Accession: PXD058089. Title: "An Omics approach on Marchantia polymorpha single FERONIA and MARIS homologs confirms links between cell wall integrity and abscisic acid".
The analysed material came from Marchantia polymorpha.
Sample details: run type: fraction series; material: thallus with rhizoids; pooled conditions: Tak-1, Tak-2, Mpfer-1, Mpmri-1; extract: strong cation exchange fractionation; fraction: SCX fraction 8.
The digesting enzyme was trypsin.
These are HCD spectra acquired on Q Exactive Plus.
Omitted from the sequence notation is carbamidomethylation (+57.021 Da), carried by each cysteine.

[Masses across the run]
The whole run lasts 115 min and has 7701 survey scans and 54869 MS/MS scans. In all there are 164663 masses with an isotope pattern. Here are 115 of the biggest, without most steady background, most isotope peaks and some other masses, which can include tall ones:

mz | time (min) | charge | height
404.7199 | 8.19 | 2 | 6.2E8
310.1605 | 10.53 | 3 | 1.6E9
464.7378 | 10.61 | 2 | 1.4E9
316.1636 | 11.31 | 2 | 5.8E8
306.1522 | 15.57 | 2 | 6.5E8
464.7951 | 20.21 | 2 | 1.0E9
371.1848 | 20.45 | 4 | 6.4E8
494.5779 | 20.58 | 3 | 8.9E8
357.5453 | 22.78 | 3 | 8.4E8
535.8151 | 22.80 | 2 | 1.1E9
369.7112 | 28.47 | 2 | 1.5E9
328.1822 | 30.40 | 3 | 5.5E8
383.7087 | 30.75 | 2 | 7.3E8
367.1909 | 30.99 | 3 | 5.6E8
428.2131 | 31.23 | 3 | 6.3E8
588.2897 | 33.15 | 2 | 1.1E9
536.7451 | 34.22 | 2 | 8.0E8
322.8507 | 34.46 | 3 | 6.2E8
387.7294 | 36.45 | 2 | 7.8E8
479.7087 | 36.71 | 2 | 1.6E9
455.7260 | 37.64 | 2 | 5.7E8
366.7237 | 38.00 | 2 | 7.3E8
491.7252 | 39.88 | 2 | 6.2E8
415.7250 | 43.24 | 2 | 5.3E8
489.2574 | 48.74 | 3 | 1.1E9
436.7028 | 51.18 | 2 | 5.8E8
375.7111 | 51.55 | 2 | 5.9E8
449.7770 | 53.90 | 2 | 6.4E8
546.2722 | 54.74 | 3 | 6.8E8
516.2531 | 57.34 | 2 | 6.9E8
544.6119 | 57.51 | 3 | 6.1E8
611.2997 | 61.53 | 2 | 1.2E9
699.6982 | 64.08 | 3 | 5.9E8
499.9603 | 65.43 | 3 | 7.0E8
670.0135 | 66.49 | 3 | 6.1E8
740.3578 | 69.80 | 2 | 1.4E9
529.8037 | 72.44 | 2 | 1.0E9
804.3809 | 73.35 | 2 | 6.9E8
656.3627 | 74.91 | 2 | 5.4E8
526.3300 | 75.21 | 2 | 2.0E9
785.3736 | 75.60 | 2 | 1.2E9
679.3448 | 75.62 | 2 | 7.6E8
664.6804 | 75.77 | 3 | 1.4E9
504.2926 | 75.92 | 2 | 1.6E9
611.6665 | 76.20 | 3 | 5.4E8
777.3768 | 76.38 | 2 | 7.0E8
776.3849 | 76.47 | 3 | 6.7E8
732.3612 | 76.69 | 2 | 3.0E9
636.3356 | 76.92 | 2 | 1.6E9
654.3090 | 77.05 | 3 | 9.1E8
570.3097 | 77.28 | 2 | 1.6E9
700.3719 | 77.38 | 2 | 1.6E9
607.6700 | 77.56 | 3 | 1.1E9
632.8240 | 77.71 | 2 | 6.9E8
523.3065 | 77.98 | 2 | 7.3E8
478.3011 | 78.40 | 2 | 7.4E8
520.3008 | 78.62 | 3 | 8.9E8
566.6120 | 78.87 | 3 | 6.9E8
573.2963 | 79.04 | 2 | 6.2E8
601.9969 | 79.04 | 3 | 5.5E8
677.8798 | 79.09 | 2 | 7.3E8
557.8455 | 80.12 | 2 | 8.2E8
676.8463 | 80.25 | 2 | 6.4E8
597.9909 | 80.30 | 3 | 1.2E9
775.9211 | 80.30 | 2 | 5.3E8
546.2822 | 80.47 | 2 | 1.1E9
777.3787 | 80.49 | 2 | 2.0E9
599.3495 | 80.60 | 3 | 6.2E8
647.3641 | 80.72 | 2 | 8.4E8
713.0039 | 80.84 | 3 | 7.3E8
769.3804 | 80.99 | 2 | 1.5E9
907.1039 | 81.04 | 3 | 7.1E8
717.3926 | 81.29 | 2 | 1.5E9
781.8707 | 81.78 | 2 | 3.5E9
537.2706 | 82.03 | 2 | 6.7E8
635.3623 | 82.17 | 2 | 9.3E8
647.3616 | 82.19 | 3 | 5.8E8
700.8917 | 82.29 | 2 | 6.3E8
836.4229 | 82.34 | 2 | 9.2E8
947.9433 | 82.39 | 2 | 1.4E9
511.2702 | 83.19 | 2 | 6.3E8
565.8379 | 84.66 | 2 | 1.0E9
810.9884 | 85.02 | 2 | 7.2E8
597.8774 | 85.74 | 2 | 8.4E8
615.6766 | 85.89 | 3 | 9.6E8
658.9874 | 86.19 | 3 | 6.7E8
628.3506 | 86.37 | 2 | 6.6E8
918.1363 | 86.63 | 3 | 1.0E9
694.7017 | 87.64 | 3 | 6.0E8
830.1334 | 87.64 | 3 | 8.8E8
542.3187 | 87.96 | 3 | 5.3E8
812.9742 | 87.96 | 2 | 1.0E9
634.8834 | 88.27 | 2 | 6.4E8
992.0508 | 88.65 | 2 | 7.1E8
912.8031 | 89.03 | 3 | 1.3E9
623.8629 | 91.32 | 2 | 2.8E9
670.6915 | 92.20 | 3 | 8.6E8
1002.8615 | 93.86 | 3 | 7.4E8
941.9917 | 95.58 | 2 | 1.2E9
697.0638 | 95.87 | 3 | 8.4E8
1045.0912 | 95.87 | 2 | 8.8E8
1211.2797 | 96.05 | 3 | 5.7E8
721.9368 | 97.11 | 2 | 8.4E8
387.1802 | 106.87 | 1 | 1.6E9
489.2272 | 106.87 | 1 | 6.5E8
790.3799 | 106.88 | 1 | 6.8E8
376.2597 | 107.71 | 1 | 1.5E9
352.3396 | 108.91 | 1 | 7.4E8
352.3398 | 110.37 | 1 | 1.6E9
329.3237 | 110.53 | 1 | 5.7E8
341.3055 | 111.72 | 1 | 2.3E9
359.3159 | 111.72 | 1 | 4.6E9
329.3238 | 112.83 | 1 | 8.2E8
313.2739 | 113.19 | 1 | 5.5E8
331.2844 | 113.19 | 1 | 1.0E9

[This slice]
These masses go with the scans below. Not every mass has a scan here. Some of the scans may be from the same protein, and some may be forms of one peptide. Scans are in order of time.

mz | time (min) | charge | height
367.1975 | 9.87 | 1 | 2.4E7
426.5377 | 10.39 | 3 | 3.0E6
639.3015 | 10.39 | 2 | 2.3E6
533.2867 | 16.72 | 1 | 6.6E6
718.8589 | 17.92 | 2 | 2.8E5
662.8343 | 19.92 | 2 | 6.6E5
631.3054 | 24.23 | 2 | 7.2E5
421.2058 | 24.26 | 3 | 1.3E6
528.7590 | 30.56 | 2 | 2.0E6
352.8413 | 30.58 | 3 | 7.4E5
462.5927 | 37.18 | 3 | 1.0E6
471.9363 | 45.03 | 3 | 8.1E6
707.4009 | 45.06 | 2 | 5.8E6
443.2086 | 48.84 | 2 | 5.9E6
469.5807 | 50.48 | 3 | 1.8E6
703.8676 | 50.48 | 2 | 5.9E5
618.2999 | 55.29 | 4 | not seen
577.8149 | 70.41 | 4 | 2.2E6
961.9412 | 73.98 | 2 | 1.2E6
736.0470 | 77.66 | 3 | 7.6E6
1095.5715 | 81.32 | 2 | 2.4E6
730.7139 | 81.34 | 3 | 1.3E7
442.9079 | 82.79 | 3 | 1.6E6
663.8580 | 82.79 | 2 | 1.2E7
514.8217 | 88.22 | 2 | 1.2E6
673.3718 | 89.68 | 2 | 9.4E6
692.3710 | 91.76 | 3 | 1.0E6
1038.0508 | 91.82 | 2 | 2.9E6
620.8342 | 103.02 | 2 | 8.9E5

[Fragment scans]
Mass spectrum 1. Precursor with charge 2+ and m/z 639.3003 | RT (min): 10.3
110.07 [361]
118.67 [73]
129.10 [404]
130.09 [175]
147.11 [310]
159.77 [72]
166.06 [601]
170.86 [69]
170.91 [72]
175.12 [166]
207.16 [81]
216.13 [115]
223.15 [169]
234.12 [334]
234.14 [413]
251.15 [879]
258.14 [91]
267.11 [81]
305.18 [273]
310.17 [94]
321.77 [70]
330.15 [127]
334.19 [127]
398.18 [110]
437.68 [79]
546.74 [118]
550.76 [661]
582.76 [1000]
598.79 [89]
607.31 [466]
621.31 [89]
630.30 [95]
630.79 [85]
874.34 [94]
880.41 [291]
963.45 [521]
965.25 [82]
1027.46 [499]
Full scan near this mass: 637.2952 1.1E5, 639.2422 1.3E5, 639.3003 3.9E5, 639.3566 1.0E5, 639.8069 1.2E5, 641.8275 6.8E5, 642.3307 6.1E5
Potential peptides:
#1 IHM(ox)CQTSVASK (confidence 99%)
Fragment annotation:
110.07: immonium H
129.10: y(1)-18
130.09: y(1)-17
147.11: y(1)
216.13: y(2)-18
223.15: a(2)
234.14: y(2)
251.15: b(2)
258.14: internal SVA
305.18: y(3)
334.19: b(3)-64
398.18: b(3)
437.68: b(7)(2+)
550.76: y(10)-64(2+)
582.76: y(10)(2+)
607.31: prec-64(2+)
630.30: prec-18(2+)
630.79: prec-17(2+)
880.41: y(8)
963.45: y(9)-64
1027.46: y(9)

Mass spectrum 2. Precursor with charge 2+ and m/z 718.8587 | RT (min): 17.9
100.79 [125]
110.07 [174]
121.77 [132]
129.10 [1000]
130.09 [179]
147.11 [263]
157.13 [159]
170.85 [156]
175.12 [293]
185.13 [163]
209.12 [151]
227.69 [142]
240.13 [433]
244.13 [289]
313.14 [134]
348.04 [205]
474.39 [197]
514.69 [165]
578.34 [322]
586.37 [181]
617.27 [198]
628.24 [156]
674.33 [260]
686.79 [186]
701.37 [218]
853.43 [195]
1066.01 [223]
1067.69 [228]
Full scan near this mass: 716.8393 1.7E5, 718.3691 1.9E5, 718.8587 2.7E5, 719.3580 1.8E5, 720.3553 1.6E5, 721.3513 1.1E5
Potential peptides: unidentified

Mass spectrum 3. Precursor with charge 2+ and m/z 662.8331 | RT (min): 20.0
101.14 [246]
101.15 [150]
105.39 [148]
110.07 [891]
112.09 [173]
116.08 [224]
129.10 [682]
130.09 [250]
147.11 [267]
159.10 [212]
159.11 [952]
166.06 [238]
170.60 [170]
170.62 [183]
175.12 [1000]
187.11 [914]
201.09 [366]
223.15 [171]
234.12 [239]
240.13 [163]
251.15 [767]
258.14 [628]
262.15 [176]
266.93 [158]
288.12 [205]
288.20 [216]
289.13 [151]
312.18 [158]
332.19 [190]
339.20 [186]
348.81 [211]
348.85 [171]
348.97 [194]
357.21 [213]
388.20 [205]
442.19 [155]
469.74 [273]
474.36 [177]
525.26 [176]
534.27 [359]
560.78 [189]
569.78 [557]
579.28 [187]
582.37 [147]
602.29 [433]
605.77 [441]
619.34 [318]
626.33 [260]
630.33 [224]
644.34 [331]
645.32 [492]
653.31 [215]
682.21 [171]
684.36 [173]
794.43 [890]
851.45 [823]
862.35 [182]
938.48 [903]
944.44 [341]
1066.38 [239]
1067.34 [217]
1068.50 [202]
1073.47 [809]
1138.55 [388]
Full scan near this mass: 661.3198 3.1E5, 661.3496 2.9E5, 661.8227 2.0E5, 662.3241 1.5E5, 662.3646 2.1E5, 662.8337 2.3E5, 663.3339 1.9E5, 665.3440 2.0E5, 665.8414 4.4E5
Potential peptides:
#1 SVAESGPASVQHR (confidence 99%)
Fragment annotation:
110.07: immonium H
112.09: immonium R-17
159.11: a(2)
175.12: y(1)
187.11: b(2)
201.09: internal AE
240.13: b(3)-18
258.14: b(3)
288.12: internal AES
312.18: y(2)
469.74: y(9)(2+)
525.26: y(10)-18(2+)
534.27: y(10)(2+)
560.78: y(11)-18(2+)
569.78: y(11)(2+)
626.33: y(5)
794.43: y(7)
851.45: y(8)
938.48: y(9)
1138.55: y(11)

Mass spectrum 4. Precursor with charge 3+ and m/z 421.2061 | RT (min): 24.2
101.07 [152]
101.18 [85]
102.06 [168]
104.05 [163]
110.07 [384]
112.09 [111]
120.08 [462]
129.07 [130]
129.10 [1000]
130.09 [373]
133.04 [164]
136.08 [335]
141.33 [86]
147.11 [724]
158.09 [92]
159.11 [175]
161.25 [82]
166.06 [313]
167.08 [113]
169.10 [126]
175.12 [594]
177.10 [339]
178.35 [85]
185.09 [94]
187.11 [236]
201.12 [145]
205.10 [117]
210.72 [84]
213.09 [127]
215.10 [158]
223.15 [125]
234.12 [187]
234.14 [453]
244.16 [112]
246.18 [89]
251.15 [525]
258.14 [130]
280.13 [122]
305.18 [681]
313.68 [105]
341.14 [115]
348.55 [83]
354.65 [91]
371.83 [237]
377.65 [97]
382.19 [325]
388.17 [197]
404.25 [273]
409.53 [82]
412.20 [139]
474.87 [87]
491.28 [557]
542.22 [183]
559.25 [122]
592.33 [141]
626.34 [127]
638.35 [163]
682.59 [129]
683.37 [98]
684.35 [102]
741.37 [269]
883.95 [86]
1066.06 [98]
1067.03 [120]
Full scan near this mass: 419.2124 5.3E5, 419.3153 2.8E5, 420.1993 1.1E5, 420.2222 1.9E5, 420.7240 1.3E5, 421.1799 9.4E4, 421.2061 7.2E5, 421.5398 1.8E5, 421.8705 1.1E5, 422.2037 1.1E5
Against scan 1, the neutral mass is about 15.99 Da lighter. Recurring here: that scan's b(2), y(1), y(2) and y(3). Shifted by that mass: that scan's b(3) to 382.19.
Potential peptides:
#1 IHMCQTSVASK (confidence 99%)
Fragment annotation:
101.07: immonium Q
104.05: immonium M
110.07: immonium H
129.10: y(1)-18
130.09: y(1)-17
133.04: immonium C(cam)
147.11: y(1)
223.15: a(2)
234.14: y(2)
251.15: b(2)
258.14: internal SVA
305.18: y(3)
377.65: b(6)-17(2+)
382.19: b(3)
404.25: y(4)
491.28: y(5)
542.22: b(4)
592.33: y(6)

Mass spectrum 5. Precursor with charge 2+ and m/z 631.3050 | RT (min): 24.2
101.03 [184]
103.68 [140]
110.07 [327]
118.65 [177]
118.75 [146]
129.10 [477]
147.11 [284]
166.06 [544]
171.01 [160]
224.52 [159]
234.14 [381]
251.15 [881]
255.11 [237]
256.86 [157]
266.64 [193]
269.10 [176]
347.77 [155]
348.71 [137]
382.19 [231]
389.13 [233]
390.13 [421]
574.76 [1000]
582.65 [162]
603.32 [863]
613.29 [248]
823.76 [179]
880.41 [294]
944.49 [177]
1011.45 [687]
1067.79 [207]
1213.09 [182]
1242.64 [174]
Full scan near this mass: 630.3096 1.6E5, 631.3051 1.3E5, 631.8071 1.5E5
The same neutral mass as scan 4, at another charge and at about the same time. The peaks in common include scan 4's b(2), b(3), y(1) and y(2).
Potential peptides:
#1 IHMCQTSVASK (confidence 99%)
Fragment annotation:
110.07: immonium H
129.10: y(1)-18
147.11: y(1)
234.14: y(2)
251.15: b(2)
269.10: internal HM
382.19: b(3)
574.76: y(10)(2+)
880.41: y(8)
1011.45: y(9)

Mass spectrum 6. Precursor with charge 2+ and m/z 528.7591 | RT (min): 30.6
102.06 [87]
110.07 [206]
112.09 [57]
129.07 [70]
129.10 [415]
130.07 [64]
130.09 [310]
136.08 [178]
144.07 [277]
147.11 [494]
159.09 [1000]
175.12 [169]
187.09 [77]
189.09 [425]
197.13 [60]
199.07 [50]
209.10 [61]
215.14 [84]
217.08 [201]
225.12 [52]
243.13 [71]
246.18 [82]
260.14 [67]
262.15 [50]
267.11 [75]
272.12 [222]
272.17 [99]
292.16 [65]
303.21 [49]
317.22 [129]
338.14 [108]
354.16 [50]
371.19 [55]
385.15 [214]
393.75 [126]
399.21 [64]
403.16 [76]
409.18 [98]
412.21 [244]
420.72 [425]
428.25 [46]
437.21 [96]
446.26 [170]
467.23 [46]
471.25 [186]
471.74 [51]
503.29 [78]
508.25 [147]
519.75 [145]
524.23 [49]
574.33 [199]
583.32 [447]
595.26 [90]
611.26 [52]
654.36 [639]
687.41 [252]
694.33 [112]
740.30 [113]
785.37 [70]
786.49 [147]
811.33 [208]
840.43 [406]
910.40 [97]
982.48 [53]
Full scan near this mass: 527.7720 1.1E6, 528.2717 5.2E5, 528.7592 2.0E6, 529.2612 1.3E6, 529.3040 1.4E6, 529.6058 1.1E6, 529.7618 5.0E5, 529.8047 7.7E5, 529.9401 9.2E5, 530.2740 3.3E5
Potential peptides:
#1 DTWAHEAVK (confidence 99%)
Fragment annotation:
102.06: immonium E
110.07: immonium H
129.10: y(1)-18
130.09: y(1)-17
147.11: y(1)
159.09: immonium W
189.09: a(2)
199.07: b(2)-18
209.10: internal AH
217.08: b(2)
246.18: y(2)
267.11: internal HE
292.16: y(5)(2+)
317.22: y(3)
338.14: internal AHE
385.15: b(3)-18
403.16: b(3)
409.18: internal AHEA
412.21: y(7)-17(2+)
420.72: y(7)(2+)
428.25: y(4)-18
437.21: internal HEAV
446.26: y(4)
471.25: y(8)(2+)
519.75: prec-18(2+)
524.23: internal WAHE
583.32: y(5)
611.26: b(5)
654.36: y(6)
740.30: b(6)
811.33: b(7)
840.43: y(7)
910.40: b(8)

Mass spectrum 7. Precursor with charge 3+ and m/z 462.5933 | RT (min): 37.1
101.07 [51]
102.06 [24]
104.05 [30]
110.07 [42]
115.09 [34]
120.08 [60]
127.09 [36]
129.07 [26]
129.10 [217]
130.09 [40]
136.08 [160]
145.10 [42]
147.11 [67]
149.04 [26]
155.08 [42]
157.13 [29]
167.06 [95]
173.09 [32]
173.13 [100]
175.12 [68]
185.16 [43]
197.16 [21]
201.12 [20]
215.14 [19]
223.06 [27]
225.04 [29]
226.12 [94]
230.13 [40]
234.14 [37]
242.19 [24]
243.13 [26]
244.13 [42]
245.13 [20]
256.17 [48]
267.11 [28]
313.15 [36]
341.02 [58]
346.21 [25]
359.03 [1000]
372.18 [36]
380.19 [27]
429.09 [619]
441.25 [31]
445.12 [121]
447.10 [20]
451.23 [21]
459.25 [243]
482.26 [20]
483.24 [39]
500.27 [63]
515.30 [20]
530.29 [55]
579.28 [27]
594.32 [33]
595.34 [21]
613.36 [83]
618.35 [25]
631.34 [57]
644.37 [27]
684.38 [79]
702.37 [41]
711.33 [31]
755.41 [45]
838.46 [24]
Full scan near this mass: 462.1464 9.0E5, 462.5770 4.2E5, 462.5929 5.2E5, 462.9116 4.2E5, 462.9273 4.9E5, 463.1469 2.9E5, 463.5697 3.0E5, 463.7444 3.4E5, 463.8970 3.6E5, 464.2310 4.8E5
Potential peptides:
#1 KLEELAATAPQSK (confidence 99%)
Fragment annotation:
101.07: immonium Q
102.06: immonium E
129.10: y(1)-18
130.09: y(1)-17
147.11: y(1)
173.09: y(3)-17(2+)
226.12: internal AAT-18
230.13: y(4)(2+)
234.14: y(2)
242.19: b(2)
244.13: internal AAT
256.17: internal LAA
313.15: internal PQS
372.18: internal LEE
441.25: y(4)-18
459.25: y(4)
482.26: b(4)-18
483.24: b(4)-17
500.27: b(4)
530.29: y(5)
595.34: b(5)-18
613.36: b(5)
631.34: y(6)
684.38: b(6)
702.37: y(7)
755.41: b(7)
838.46: b(8)-18

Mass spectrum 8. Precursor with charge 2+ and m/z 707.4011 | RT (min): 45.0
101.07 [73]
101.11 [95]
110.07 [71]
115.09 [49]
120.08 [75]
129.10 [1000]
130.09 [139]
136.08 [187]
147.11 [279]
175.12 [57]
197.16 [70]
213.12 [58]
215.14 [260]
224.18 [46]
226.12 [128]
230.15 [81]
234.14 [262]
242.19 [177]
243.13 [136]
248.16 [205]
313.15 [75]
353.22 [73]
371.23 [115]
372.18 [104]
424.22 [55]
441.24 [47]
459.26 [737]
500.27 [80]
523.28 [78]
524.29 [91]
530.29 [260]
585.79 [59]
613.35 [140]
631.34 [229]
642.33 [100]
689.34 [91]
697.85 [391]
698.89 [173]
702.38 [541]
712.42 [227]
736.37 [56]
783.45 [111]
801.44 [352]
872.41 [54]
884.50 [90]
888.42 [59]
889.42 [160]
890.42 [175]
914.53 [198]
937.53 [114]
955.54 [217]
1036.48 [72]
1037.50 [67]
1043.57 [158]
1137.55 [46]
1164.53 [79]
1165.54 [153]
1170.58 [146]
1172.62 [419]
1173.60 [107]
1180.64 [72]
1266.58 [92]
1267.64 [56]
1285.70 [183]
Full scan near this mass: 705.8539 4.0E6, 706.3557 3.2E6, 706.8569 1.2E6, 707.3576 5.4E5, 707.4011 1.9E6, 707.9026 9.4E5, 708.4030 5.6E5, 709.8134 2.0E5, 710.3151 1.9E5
Potential peptides:
#1 KLEELVATAPQSK (confidence 99%)
Fragment annotation:
101.07: immonium Q
101.11: a(1)
129.10: y(1)-18
130.09: y(1)-17
147.11: y(1)
215.14: internal LE-28
224.18: b(2)-18
226.12: internal PQ
234.14: y(2)
242.19: b(2)
243.13: internal LE
313.15: internal PQS
353.22: b(3)-18
371.23: b(3)
372.18: internal LEE
441.24: y(4)-18
459.26: y(4)
500.27: b(4)
530.29: y(5)
613.35: b(5)
631.34: y(6)
698.89: prec-17(2+)
702.38: y(7)
712.42: b(6)
783.45: b(7)
801.44: y(8)
884.50: b(8)
914.53: y(9)
937.53: b(9)-18
955.54: b(9)
1043.57: y(10)
1172.62: y(11)
1180.64: b(11)
1285.70: y(12)

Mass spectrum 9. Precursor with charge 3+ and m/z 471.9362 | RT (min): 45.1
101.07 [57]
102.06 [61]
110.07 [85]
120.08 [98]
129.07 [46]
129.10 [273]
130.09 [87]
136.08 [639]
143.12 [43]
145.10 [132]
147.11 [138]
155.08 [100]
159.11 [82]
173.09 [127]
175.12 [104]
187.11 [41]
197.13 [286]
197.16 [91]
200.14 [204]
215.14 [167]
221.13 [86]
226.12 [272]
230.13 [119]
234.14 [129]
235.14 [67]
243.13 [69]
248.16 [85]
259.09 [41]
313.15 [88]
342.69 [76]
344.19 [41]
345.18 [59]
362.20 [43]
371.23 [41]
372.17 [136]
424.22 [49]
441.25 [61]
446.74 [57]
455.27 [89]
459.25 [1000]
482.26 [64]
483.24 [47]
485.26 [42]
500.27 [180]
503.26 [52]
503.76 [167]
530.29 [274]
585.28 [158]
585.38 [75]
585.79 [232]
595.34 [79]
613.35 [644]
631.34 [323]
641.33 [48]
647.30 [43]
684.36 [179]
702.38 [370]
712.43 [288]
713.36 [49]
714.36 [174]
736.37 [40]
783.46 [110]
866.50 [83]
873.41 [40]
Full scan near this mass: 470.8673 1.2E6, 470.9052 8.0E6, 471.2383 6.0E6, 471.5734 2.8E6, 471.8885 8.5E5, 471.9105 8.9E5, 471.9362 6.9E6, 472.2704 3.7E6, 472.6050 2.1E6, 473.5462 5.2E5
The same neutral mass as scan 8, in a different charge state and at about the same time. Recurring here: that scan's b(6), b(7), y(1), y(2), y(4), y(5), y(6) and y(7).
Potential peptides:
#1 KLEELVATAPQSK (confidence 99%)
Fragment annotation:
101.07: immonium Q
102.06: immonium E
129.10: y(1)-18
130.09: y(1)-17
147.11: y(1)
173.09: y(3)-17(2+)
215.14: internal LE-28
221.13: y(4)-18(2+)
226.12: internal PQ
230.13: y(4)(2+)
234.14: y(2)
243.13: internal LE
259.09: internal EE
313.15: internal PQS
342.69: y(7)-18(2+)
344.19: y(3)-18
345.18: y(3)-17
362.20: y(3)
371.23: b(3)
372.17: internal LEE
441.25: y(4)-18
459.25: y(4)
482.26: b(4)-18
485.26: internal LEEL
500.27: b(4)
530.29: y(5)
595.34: b(5)-18
613.35: b(5)
631.34: y(6)
702.38: y(7)
712.43: b(6)
783.46: b(7)
866.50: b(8)-18

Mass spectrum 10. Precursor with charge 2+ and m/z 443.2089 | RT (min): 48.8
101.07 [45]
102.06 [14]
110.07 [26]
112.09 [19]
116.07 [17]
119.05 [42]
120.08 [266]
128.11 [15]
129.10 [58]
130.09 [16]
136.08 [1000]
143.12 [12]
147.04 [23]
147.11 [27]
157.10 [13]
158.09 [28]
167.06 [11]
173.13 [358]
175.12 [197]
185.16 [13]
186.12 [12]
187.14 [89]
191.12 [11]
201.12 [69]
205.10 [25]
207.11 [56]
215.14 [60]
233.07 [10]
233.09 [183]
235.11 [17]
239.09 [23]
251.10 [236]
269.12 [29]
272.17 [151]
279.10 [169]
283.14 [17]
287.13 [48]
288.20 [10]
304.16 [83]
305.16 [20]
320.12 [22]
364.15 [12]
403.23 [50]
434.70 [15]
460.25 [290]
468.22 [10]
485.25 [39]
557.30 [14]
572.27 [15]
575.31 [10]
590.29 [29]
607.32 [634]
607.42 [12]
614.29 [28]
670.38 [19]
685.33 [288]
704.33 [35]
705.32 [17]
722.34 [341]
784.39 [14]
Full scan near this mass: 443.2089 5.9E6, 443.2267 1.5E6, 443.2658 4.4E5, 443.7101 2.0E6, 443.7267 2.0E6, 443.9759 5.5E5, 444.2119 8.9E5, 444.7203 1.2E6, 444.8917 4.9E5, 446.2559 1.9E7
Potential peptides:
#1 YDFGVER (confidence 99%)
Fragment annotation:
102.06: immonium E
112.09: immonium R-17
120.08: immonium F
129.10: internal GV-28
136.08: immonium Y
157.10: internal GV
158.09: y(1)-17
175.12: y(1)
205.10: internal FG
251.10: a(2)
279.10: b(2)
287.13: y(2)-17
304.16: y(2)
320.12: internal DFG
403.23: y(3)
434.70: prec-17(2+)
460.25: y(4)
590.29: y(5)-17
607.32: y(5)
704.33: y(6)-18
705.32: y(6)-17
722.34: y(6)

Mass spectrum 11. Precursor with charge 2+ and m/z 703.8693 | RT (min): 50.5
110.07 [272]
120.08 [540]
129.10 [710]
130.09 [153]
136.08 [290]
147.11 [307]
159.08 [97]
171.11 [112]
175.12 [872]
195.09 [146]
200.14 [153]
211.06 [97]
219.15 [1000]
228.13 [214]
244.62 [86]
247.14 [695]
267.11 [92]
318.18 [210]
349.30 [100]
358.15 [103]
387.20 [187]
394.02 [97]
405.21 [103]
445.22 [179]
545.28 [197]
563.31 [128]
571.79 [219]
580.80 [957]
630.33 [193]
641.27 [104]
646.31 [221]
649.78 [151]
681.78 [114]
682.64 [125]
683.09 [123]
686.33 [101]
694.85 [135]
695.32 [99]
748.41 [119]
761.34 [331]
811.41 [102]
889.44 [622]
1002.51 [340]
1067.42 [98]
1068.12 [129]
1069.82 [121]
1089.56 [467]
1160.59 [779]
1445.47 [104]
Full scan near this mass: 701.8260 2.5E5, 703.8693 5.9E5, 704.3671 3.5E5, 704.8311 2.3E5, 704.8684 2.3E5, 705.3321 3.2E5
Potential peptides:
#1 FVASLKDENIDR (confidence 99%)
Fragment annotation:
120.08: immonium F
159.08: internal AS
171.11: internal VA
175.12: y(1)
200.14: internal NI-28
219.15: a(2)
228.13: internal NI
247.14: b(2)
318.18: b(3)
387.20: b(4)-18
405.21: b(4)
445.22: y(7)(2+)
545.28: y(9)(2+)
571.79: y(10)-18(2+)
580.80: y(10)(2+)
630.33: y(11)(2+)
646.31: y(5)
694.85: prec-18(2+)
761.34: y(6)
889.44: y(7)
1002.51: y(8)
1089.56: y(9)
1160.59: y(10)

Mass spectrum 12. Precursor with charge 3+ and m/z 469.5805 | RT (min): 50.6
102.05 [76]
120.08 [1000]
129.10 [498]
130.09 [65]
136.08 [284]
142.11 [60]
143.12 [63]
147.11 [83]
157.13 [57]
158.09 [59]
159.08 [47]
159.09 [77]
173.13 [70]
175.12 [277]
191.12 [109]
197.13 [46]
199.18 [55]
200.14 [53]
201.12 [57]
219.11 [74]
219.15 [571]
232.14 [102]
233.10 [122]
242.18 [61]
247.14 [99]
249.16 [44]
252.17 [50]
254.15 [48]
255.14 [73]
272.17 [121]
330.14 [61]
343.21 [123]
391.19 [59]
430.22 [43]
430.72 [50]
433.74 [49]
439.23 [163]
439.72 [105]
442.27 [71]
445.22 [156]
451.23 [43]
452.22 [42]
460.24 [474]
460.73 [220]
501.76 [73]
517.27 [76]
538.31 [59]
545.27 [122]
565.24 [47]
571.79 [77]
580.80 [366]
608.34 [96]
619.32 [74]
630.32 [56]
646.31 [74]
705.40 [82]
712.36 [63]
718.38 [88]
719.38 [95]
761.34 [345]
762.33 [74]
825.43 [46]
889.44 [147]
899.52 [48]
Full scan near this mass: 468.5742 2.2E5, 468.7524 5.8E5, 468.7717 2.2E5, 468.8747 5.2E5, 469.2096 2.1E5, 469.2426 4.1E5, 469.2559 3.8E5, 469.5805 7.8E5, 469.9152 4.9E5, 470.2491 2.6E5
The same neutral mass as scan 11, in a different charge state and at about the same time. Shared peaks include that scan's y(1), y(5), y(6), y(7), y(7)(2+), y(9)(2+), y(10)(2+) and y(11)(2+).
Potential peptides:
#1 FVASLKDENIDR (confidence 99%)
Fragment annotation:
102.05: immonium E
120.08: immonium F
158.09: y(1)-17
159.08: internal AS
173.13: internal SL-28
175.12: y(1)
201.12: internal SL
219.15: a(2)
242.18: internal LK
247.14: b(2)
445.22: y(7)(2+)
501.76: y(8)(2+)
517.27: y(4)
545.27: y(9)(2+)
571.79: y(10)-18(2+)
580.80: y(10)(2+)
630.32: y(11)(2+)
646.31: y(5)
761.34: y(6)
889.44: y(7)

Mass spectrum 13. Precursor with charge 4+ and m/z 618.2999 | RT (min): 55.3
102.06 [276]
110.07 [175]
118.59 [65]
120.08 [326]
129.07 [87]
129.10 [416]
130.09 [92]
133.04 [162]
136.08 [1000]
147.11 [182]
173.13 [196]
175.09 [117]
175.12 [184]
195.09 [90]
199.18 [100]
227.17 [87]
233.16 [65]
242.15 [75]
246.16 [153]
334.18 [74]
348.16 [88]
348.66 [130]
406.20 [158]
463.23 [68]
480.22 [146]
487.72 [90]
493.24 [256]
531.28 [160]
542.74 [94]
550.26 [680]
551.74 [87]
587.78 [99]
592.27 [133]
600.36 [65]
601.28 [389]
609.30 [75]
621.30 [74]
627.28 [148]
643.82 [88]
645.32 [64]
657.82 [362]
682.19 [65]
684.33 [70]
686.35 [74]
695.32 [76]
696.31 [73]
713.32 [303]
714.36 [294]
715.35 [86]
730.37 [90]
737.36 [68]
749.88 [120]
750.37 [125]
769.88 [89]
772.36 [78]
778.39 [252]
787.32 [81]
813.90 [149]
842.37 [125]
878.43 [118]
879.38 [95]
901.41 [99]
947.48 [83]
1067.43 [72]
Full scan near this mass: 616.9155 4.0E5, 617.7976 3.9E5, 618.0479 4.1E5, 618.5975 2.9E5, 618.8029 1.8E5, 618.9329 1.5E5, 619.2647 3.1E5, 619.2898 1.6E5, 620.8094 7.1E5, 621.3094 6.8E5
Potential peptides: no reliable match

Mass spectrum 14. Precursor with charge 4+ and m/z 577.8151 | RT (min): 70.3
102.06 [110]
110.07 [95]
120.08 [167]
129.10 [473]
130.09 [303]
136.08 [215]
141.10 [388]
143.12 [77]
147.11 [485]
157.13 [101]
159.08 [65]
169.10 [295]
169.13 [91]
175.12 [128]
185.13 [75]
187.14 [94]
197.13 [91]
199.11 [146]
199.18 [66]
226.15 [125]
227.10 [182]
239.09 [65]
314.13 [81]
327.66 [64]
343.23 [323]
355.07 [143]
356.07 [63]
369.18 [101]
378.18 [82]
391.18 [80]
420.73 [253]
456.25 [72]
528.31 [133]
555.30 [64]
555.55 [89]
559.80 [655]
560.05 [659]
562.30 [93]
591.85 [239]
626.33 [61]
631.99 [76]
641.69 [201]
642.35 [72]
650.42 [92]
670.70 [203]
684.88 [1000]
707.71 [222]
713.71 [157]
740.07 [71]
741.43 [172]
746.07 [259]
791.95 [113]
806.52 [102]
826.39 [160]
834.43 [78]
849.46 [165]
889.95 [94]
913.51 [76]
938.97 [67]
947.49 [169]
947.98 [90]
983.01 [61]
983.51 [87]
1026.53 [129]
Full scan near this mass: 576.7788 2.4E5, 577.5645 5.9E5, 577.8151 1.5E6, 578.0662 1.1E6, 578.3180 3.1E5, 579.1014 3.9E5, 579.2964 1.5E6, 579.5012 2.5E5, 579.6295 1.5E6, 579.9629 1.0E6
Potential peptides:
#1 APESPKDTIGENYVRPPLPVK via the M+1 peak (confidence 99%)
Fragment annotation:
102.06: immonium E
129.10: y(1)-18
130.09: y(1)-17
136.08: immonium Y
141.10: a(2)
147.11: y(1)
169.10: b(2)
169.13: internal PV-28
197.13: internal PV
199.11: internal PE-28
226.15: internal PK
227.10: internal PE
314.13: internal PES
343.23: y(3)
528.31: y(14)(3+)
559.80: y(20)(4+)
560.05: y(20)(4+) isotope
591.85: y(10)(2+)
641.69: y(17)(3+)
650.42: y(6)
670.70: y(18)(3+)
684.88: y(12)(2+)
713.71: y(19)(3+)
741.43: y(13)(2+)
746.07: y(20)(3+)
791.95: y(14)(2+)
806.52: y(7)
826.39: b(8)
849.46: y(15)(2+)
913.51: y(16)(2+)
983.01: b(18)(2+)
983.51: b(18)(2+) isotope

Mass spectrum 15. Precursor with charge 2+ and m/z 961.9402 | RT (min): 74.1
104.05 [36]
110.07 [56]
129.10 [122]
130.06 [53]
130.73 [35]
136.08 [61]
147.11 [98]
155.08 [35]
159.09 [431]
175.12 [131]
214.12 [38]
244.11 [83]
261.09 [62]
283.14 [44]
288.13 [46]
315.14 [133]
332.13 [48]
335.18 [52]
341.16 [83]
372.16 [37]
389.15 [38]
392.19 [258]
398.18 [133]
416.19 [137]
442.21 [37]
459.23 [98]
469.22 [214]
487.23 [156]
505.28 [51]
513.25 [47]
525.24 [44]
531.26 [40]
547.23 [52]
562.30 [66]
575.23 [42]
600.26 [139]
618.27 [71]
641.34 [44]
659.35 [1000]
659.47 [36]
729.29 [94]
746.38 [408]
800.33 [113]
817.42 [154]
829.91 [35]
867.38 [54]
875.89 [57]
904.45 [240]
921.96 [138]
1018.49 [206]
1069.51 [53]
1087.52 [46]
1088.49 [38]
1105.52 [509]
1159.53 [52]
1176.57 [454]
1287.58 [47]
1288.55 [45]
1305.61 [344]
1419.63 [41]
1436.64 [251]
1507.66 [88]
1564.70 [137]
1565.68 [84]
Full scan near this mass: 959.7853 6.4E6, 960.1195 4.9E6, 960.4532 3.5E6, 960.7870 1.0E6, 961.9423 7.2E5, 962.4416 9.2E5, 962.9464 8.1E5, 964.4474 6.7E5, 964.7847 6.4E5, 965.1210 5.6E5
Potential peptides:
#1 ATWGAMEASNSASPGLGGMK (confidence 99%)
Fragment annotation:
104.05: immonium M
129.10: y(1)-18
147.11: y(1)
155.08: b(2)-18
159.09: immonium W
244.11: internal WG
261.09: internal ME
288.13: internal TW
315.14: internal WGA
332.13: internal AME
335.18: y(3)
341.16: b(3)-18
389.15: internal GAME
392.19: y(4)
398.18: b(4)-18
416.19: b(4)
459.23: a(5)
469.22: b(5)-18
487.23: b(5)
505.28: y(5)
513.25: internal PGLGGM
562.30: y(6)
600.26: b(6)-18
618.27: b(6)
659.35: y(7)
729.29: b(7)-18
746.38: y(8)
800.33: b(8)-18
817.42: y(9)
867.38: y(18)-17(2+)
875.89: y(18)(2+)
904.45: y(10)
1018.49: y(11)
1087.52: y(12)-18
1088.49: y(12)-17
1105.52: y(12)
1159.53: y(13)-17
1176.57: y(13)
1287.58: y(14)-18
1305.61: y(14)
1419.63: y(15)-17
1436.64: y(15)
1507.66: y(16)
1564.70: y(17)

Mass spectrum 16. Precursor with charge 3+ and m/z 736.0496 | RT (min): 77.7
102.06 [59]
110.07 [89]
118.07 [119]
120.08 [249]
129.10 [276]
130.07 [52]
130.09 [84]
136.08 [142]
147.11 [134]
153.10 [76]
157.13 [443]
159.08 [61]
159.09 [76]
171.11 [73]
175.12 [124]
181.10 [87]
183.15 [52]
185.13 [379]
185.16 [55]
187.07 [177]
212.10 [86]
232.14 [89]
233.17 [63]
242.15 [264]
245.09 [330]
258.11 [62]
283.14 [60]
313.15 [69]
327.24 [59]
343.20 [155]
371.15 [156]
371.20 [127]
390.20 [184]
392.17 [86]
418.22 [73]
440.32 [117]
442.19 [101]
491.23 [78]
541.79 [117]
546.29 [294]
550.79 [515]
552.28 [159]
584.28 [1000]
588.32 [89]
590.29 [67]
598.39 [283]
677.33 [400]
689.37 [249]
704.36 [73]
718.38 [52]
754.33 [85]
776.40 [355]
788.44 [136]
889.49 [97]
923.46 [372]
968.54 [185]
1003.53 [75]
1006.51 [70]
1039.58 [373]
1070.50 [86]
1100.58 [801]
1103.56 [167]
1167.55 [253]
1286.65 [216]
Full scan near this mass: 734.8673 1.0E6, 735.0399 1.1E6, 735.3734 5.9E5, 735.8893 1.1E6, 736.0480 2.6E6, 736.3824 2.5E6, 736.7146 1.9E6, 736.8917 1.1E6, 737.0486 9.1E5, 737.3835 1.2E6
Potential peptides:
#1 KVVISAPSADAPM(ox)FVMGVNEK (confidence 99%)
Fragment annotation:
102.06: immonium E
120.08: immonium F
129.10: y(1)-18
130.07: y(2)-17(2+)
130.09: y(1)-17
147.11: y(1)
258.11: internal ADA
327.24: b(3)
390.20: y(3)
392.17: internal PM(ox)F
440.32: b(4)
442.19: internal PSADA
491.23: internal PM(ox)FV
546.29: y(5)
552.28: y(10)-64(2+)
584.28: y(10)(2+)
598.39: b(6)
677.33: y(6)
776.40: y(7)
923.46: y(8)
968.54: b(10)
1039.58: b(11)
1070.50: y(9)
1103.56: prec(2+)
1167.55: y(10)

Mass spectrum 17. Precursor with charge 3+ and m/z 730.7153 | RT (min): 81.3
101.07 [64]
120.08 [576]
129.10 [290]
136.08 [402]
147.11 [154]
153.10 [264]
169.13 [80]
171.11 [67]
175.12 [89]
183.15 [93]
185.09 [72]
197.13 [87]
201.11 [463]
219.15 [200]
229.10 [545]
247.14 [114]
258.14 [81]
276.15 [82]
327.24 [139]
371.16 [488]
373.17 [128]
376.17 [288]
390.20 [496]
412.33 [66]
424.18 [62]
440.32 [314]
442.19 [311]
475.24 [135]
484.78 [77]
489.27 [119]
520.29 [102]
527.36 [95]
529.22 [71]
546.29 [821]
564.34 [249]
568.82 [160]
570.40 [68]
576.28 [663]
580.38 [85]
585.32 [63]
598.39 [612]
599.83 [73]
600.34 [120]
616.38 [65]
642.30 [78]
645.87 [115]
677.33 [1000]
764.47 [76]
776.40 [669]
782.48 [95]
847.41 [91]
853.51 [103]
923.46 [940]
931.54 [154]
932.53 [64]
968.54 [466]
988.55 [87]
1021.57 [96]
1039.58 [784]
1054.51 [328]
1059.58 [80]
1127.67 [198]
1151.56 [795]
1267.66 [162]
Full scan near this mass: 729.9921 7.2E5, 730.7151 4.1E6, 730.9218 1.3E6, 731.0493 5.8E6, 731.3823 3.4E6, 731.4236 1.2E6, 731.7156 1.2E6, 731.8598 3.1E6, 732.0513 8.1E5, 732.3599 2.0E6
Compared with scan 16, the neutral mass is about 16.00 Da lighter. Recurring here: scan 16's b(10), b(11), y(1), y(3), y(5), y(6), y(7) and y(8). Shifted by that mass, divided by the ion's charge: that scan's y(9) to 1054.51, y(10) to 1151.56, y(10)(2+) to 576.28.
Potential peptides:
#1 KVVISAPSADAPMFVMGVNEK (confidence 99%)
Fragment annotation:
120.08: immonium F
129.10: y(1)-18
147.11: y(1)
185.09: internal PS
201.11: internal PM-28
219.15: internal FV-28
229.10: internal PM
247.14: internal FV
258.14: y(2)-18
276.15: y(2)
327.24: b(3)
371.16: internal PSAD
373.17: y(3)-17
376.17: internal PMF
390.20: y(3)
412.33: a(4)
440.32: b(4)
442.19: internal PSADA
475.24: internal PMFV
484.78: b(10)(2+)
489.27: y(4)
520.29: b(11)(2+)
527.36: b(5)
546.29: y(5)
568.82: b(12)(2+)
570.40: a(6)
576.28: y(10)(2+)
580.38: b(6)-18
598.39: b(6)
677.33: y(6)
764.47: b(8)-18
776.40: y(7)
782.48: b(8)
853.51: b(9)
923.46: y(8)
968.54: b(10)
1021.57: b(11)-18
1039.58: b(11)
1054.51: y(9)
1151.56: y(10)
1267.66: b(13)

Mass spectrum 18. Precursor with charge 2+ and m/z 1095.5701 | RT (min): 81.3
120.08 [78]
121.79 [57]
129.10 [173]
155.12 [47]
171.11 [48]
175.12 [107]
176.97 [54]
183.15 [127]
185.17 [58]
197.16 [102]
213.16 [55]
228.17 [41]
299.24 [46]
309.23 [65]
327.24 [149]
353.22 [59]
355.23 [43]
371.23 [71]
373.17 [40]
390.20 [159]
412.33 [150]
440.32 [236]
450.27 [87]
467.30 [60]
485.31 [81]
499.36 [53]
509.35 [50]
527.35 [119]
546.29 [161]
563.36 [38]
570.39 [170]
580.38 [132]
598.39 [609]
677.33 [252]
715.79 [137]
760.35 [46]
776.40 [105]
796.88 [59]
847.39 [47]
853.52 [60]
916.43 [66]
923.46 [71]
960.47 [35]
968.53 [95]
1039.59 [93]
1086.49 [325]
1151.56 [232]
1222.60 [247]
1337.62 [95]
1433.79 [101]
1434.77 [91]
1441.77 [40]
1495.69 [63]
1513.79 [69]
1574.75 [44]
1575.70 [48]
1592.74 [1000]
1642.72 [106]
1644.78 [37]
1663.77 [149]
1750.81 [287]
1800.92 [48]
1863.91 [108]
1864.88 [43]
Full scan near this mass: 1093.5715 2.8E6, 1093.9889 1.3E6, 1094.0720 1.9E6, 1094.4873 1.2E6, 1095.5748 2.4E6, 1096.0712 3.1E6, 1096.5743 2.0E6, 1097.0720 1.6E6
Same neutral mass as scan 17, at another charge and at about the same time. The peaks in common include scan 17's b(9), b(11), y(3), y(5), y(6), y(7), y(8) and y(10).
Potential peptides:
#1 KVVISAPSADAPMFVMGVNEK (confidence 99%)
Fragment annotation:
120.08: immonium F
129.10: y(1)-18
185.17: internal VI-28
213.16: internal VI
228.17: b(2)
299.24: a(3)
309.23: b(3)-18
327.24: b(3)
371.23: internal VISA
373.17: y(3)-17
390.20: y(3)
412.33: a(4)
440.32: b(4)
499.36: a(5)
509.35: b(5)-18
527.35: b(5)
546.29: y(5)
570.39: a(6)
580.38: b(6)-18
598.39: b(6)
677.33: y(6)
776.40: y(7)
796.88: y(15)(2+)
853.52: b(9)
923.46: y(8)
1039.59: b(11)
1151.56: y(10)
1222.60: y(11)
1337.62: y(12)
1495.69: y(14)
1513.79: b(15)
1574.75: y(15)-18
1592.74: y(15)
1663.77: y(16)
1750.81: y(17)
1800.92: b(18)
1863.91: y(18)

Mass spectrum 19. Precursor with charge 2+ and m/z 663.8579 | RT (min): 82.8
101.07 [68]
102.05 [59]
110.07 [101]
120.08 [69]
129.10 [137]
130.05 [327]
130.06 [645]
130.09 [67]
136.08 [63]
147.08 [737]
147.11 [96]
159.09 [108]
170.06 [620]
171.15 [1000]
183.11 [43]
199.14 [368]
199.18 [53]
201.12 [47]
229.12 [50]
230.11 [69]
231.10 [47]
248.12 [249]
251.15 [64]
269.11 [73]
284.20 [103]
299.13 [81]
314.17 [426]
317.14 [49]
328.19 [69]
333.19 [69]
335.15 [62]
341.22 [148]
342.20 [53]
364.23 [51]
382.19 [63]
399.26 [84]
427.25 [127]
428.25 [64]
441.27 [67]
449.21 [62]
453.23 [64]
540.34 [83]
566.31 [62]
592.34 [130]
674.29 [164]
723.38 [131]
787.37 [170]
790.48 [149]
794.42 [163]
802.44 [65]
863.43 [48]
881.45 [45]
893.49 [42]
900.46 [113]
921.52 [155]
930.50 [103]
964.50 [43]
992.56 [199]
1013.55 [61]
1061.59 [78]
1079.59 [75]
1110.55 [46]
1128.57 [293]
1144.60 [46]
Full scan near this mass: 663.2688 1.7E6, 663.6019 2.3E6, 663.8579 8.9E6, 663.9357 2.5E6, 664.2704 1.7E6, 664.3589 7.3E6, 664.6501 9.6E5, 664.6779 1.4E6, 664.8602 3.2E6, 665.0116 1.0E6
Potential peptides:
#1 VVDLILHMASTQ (confidence 99%)
Fragment annotation:
101.07: immonium Q
110.07: immonium H
130.05: y(1)-17
147.08: y(1)
171.15: a(2)
199.14: b(2)
201.12: internal DL-28
229.12: internal DL
230.11: y(2)-18
231.10: y(2)-17
248.12: y(2)
251.15: internal LH
269.11: internal HM
314.17: b(3)
317.14: y(3)-18
328.19: internal VDL
335.15: y(3)
342.20: internal DLI
364.23: internal ILH
382.19: internal LHM
399.26: a(4)
427.25: b(4)
453.23: internal LHMA
540.34: b(5)
674.29: y(6)
787.37: y(7)
790.48: b(7)
900.46: y(8)
921.52: b(8)
992.56: b(9)
1013.55: y(9)
1061.59: b(10)-18
1079.59: b(10)
1110.55: y(10)-18
1128.57: y(10)

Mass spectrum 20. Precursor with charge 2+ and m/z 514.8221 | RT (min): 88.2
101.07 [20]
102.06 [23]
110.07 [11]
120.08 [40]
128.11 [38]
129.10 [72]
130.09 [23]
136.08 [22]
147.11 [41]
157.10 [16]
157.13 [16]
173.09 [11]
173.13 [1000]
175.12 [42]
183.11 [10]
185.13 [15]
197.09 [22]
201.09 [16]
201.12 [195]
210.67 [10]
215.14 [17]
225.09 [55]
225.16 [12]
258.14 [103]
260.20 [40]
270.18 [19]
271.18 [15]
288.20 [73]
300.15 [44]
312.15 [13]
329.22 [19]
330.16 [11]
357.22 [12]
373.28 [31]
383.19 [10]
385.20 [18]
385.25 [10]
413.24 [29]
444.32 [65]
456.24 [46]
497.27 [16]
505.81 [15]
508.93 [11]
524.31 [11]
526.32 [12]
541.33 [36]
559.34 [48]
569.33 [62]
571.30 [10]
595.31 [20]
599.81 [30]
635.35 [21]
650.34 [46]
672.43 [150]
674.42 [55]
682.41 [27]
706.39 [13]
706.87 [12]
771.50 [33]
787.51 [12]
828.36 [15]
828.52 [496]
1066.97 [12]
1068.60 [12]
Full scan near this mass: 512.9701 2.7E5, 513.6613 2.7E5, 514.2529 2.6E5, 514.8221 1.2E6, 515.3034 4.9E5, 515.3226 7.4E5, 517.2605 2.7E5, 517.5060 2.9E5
Potential peptides:
#1 SIGVLDALLK (confidence 99%)
Fragment annotation:
129.10: y(1)-18
130.09: y(1)-17
147.11: y(1)
157.10: internal GV
157.13: internal AL-28
173.13: a(2)
183.11: b(2)-18
185.13: internal AL
201.12: b(2)
258.14: b(3)
260.20: y(2)
270.18: internal IGV
300.15: internal LDA
329.22: a(4)
357.22: b(4)
373.28: y(3)
413.24: internal LDAL
444.32: y(4)
505.81: prec-18(2+)
541.33: y(5)-18
559.34: y(5)
672.43: y(6)
771.50: y(7)
828.52: y(8)

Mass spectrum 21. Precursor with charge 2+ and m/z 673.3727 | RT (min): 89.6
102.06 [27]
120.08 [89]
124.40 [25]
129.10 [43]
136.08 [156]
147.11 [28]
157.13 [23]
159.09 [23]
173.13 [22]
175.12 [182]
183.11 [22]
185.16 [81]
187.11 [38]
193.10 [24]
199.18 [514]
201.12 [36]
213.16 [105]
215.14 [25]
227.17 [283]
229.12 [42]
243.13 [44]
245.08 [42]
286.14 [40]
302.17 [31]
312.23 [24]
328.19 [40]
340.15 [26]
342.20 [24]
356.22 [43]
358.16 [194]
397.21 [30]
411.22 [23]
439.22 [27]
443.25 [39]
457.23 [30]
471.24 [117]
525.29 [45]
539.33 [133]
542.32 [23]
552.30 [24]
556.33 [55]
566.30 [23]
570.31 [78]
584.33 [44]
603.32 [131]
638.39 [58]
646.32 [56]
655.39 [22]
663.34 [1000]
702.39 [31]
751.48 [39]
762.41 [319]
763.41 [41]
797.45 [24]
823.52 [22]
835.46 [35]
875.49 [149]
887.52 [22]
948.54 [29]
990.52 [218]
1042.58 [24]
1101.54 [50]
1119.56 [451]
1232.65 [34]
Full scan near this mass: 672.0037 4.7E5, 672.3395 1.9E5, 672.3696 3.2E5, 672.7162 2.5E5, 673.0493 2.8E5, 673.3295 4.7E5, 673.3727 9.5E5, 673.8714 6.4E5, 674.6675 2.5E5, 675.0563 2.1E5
Potential peptides:
#1 LLEDLVPYLDR (confidence 99%)
Fragment annotation:
102.06: immonium E
136.08: immonium Y
175.12: y(1)
185.16: internal LV-28
199.18: a(2)
201.12: internal DL-28
213.16: internal LV
215.14: internal LE-28
227.17: b(2)
229.12: internal DL
243.13: internal LE
245.08: internal ED
328.19: internal DLV
340.15: internal LED-18
356.22: b(3)
358.16: internal LED
443.25: a(4)
457.23: internal EDLV
471.24: b(4)
556.33: a(5)
584.33: b(5)
646.32: y(5)-17
663.34: y(5)
762.41: y(6)
875.49: y(7)
990.52: y(8)
1119.56: y(9)
1232.65: y(10)

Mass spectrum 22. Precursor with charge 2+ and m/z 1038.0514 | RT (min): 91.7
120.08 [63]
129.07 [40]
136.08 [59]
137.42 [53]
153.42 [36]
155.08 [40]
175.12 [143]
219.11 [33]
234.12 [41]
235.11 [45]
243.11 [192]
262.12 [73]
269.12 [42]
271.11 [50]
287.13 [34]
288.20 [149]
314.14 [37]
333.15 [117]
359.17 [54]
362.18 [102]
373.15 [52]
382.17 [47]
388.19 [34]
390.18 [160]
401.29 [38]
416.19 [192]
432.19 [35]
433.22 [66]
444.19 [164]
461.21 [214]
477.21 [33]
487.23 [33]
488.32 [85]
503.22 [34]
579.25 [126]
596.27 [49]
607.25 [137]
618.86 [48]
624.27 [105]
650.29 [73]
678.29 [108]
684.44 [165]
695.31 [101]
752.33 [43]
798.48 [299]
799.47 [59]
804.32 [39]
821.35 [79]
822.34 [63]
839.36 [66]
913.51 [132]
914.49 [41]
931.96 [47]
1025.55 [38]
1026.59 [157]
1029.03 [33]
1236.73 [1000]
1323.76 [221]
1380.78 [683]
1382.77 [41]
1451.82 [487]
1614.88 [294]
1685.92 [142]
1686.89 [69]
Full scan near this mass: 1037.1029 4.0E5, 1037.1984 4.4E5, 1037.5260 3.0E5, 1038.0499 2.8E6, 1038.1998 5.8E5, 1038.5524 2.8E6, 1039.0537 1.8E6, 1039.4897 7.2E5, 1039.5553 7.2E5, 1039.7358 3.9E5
Potential peptides:
#1 GANFAYAGSPILDNPVSLIR (confidence 99%)
Fragment annotation:
120.08: immonium F
129.07: b(2)
136.08: immonium Y
175.12: y(1)
219.11: internal FA
234.12: internal NF-28
235.11: internal AY
243.11: b(3)
262.12: internal NF
288.20: y(2)
333.15: internal ANF
362.18: a(4)
373.15: b(4)-17
382.17: internal FAY
390.18: b(4)
401.29: y(3)
433.22: a(5)
444.19: b(5)-17
461.21: b(5)
488.32: y(4)
607.25: b(6)-17
618.86: y(11)(2+)
624.27: b(6)
678.29: b(7)-17
684.44: y(6)
695.31: b(7)
752.33: b(8)
798.48: y(7)
821.35: b(9)-18
822.34: b(9)-17
839.36: b(9)
913.51: y(8)
1026.59: y(9)
1236.73: y(11)
1323.76: y(12)
1380.78: y(13)
1451.82: y(14)
1614.88: y(15)
1685.92: y(16)

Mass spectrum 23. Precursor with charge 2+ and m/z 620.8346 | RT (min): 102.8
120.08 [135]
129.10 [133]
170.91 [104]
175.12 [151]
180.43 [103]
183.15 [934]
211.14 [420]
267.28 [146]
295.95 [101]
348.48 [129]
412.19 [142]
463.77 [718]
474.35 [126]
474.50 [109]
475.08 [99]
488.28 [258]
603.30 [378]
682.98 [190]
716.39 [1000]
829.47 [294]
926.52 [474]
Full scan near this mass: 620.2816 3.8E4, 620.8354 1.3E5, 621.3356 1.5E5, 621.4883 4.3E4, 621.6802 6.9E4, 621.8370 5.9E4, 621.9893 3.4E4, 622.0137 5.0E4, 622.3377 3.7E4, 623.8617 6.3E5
Potential peptides: unidentified

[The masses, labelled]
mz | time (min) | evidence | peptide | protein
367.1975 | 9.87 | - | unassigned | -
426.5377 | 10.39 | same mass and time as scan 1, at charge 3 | IHM(ox)CQTSVASK | Ribosomal protein/NADH dehydrogenase domain-containing protein (A0A176W6M3)
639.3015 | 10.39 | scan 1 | IHM(ox)CQTSVASK | Ribosomal protein/NADH dehydrogenase domain-containing protein (A0A176W6M3)
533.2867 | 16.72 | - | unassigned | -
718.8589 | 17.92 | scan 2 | unassigned | -
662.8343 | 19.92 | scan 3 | SVAESGPASVQHR | E3 ubiquitin-protein ligase (A0A176WBV9)
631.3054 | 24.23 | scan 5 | IHMCQTSVASK | Ribosomal protein/NADH dehydrogenase domain-containing protein (A0A176W6M3)
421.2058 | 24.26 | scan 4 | IHMCQTSVASK | Ribosomal protein/NADH dehydrogenase domain-containing protein (A0A176W6M3)
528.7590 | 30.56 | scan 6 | DTWAHEAVK | UBX domain-containing protein (A0AAF6BZA8)
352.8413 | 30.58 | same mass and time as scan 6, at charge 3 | DTWAHEAVK | UBX domain-containing protein (A0AAF6BZA8)
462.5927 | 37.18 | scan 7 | KLEELAATAPQSK | a variant or close relative of Ribosomal protein/NADH dehydrogenase domain-containing protein (A0A176W6M3)
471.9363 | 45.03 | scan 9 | KLEELVATAPQSK | Ribosomal protein/NADH dehydrogenase domain-containing protein (A0A176W6M3)
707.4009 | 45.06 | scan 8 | KLEELVATAPQSK | Ribosomal protein/NADH dehydrogenase domain-containing protein (A0A176W6M3)
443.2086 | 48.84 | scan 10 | YDFGVER | Ribosomal protein/NADH dehydrogenase domain-containing protein (A0A176W6M3)
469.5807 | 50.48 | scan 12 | FVASLKDENIDR | E3 ubiquitin-protein ligase (A0A176WBV9)
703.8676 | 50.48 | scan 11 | FVASLKDENIDR | E3 ubiquitin-protein ligase (A0A176WBV9)
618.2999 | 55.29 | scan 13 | unassigned | -
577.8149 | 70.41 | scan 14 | APESPKDTIGENYVRPPLPVK via the M+1 peak | UBX domain-containing protein (A0AAF6BZA8)
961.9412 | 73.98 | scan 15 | ATWGAMEASNSASPGLGGMK | UBX domain-containing protein (A0AAF6BZA8)
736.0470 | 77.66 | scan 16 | KVVISAPSADAPM(ox)FVMGVNEK | Glyceraldehyde-3-phosphate dehydrogenase (A0A176WTL8)
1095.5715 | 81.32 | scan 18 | KVVISAPSADAPMFVMGVNEK | Glyceraldehyde-3-phosphate dehydrogenase (A0A176WTL8)
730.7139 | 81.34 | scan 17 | KVVISAPSADAPMFVMGVNEK | Glyceraldehyde-3-phosphate dehydrogenase (A0A176WTL8)
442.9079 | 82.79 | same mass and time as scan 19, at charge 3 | VVDLILHMASTQ | Glyceraldehyde-3-phosphate dehydrogenase (A0A176WTL8)
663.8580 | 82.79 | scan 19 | VVDLILHMASTQ | Glyceraldehyde-3-phosphate dehydrogenase (A0A176WTL8)
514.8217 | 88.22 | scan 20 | SIGVLDALLK | E3 ubiquitin-protein ligase (A0A176WBV9)
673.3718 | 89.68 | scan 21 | LLEDLVPYLDR | UBX domain-containing protein (A0AAF6BZA8)
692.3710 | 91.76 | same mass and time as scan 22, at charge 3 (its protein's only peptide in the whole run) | GANFAYAGSPILDNPVSLIR | Uncharacterized protein (A0A176VMU1) (rests on one peptide)
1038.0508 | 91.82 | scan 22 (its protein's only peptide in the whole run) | GANFAYAGSPILDNPVSLIR | Uncharacterized protein (A0A176VMU1) (rests on one peptide)
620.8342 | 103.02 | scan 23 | unassigned | -

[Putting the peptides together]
- Scans 1, 4, 5, 7, 8, 9 and 10: 4 peptides of Ribosomal protein/NADH dehydrogenase domain-containing protein (AXG93_2167s1050, A0A176W6M3) or of its close relatives.
- Scans 3, 11, 12 and 20: 3 peptides of E3 ubiquitin-protein ligase (AXG93_3483s1160, A0A176WBV9). These scans cover residues 291-300, 640-652 and 1326-1337 of its 2282 residues.
- Scans 6, 14, 15 and 21: 4 peptides of UBX domain-containing protein (Mp_7g13780, A0AAF6BZA8). These scans cover residues 86-106, 146-165, 216-224 and 281-291 of its 478 residues.
- Scans 16, 17, 18 and 19: 2 peptides of Glyceraldehyde-3-phosphate dehydrogenase (AXG93_2557s1040, A0A176WTL8). These scans cover residues 131-151 and 337-348 of its 348 residues.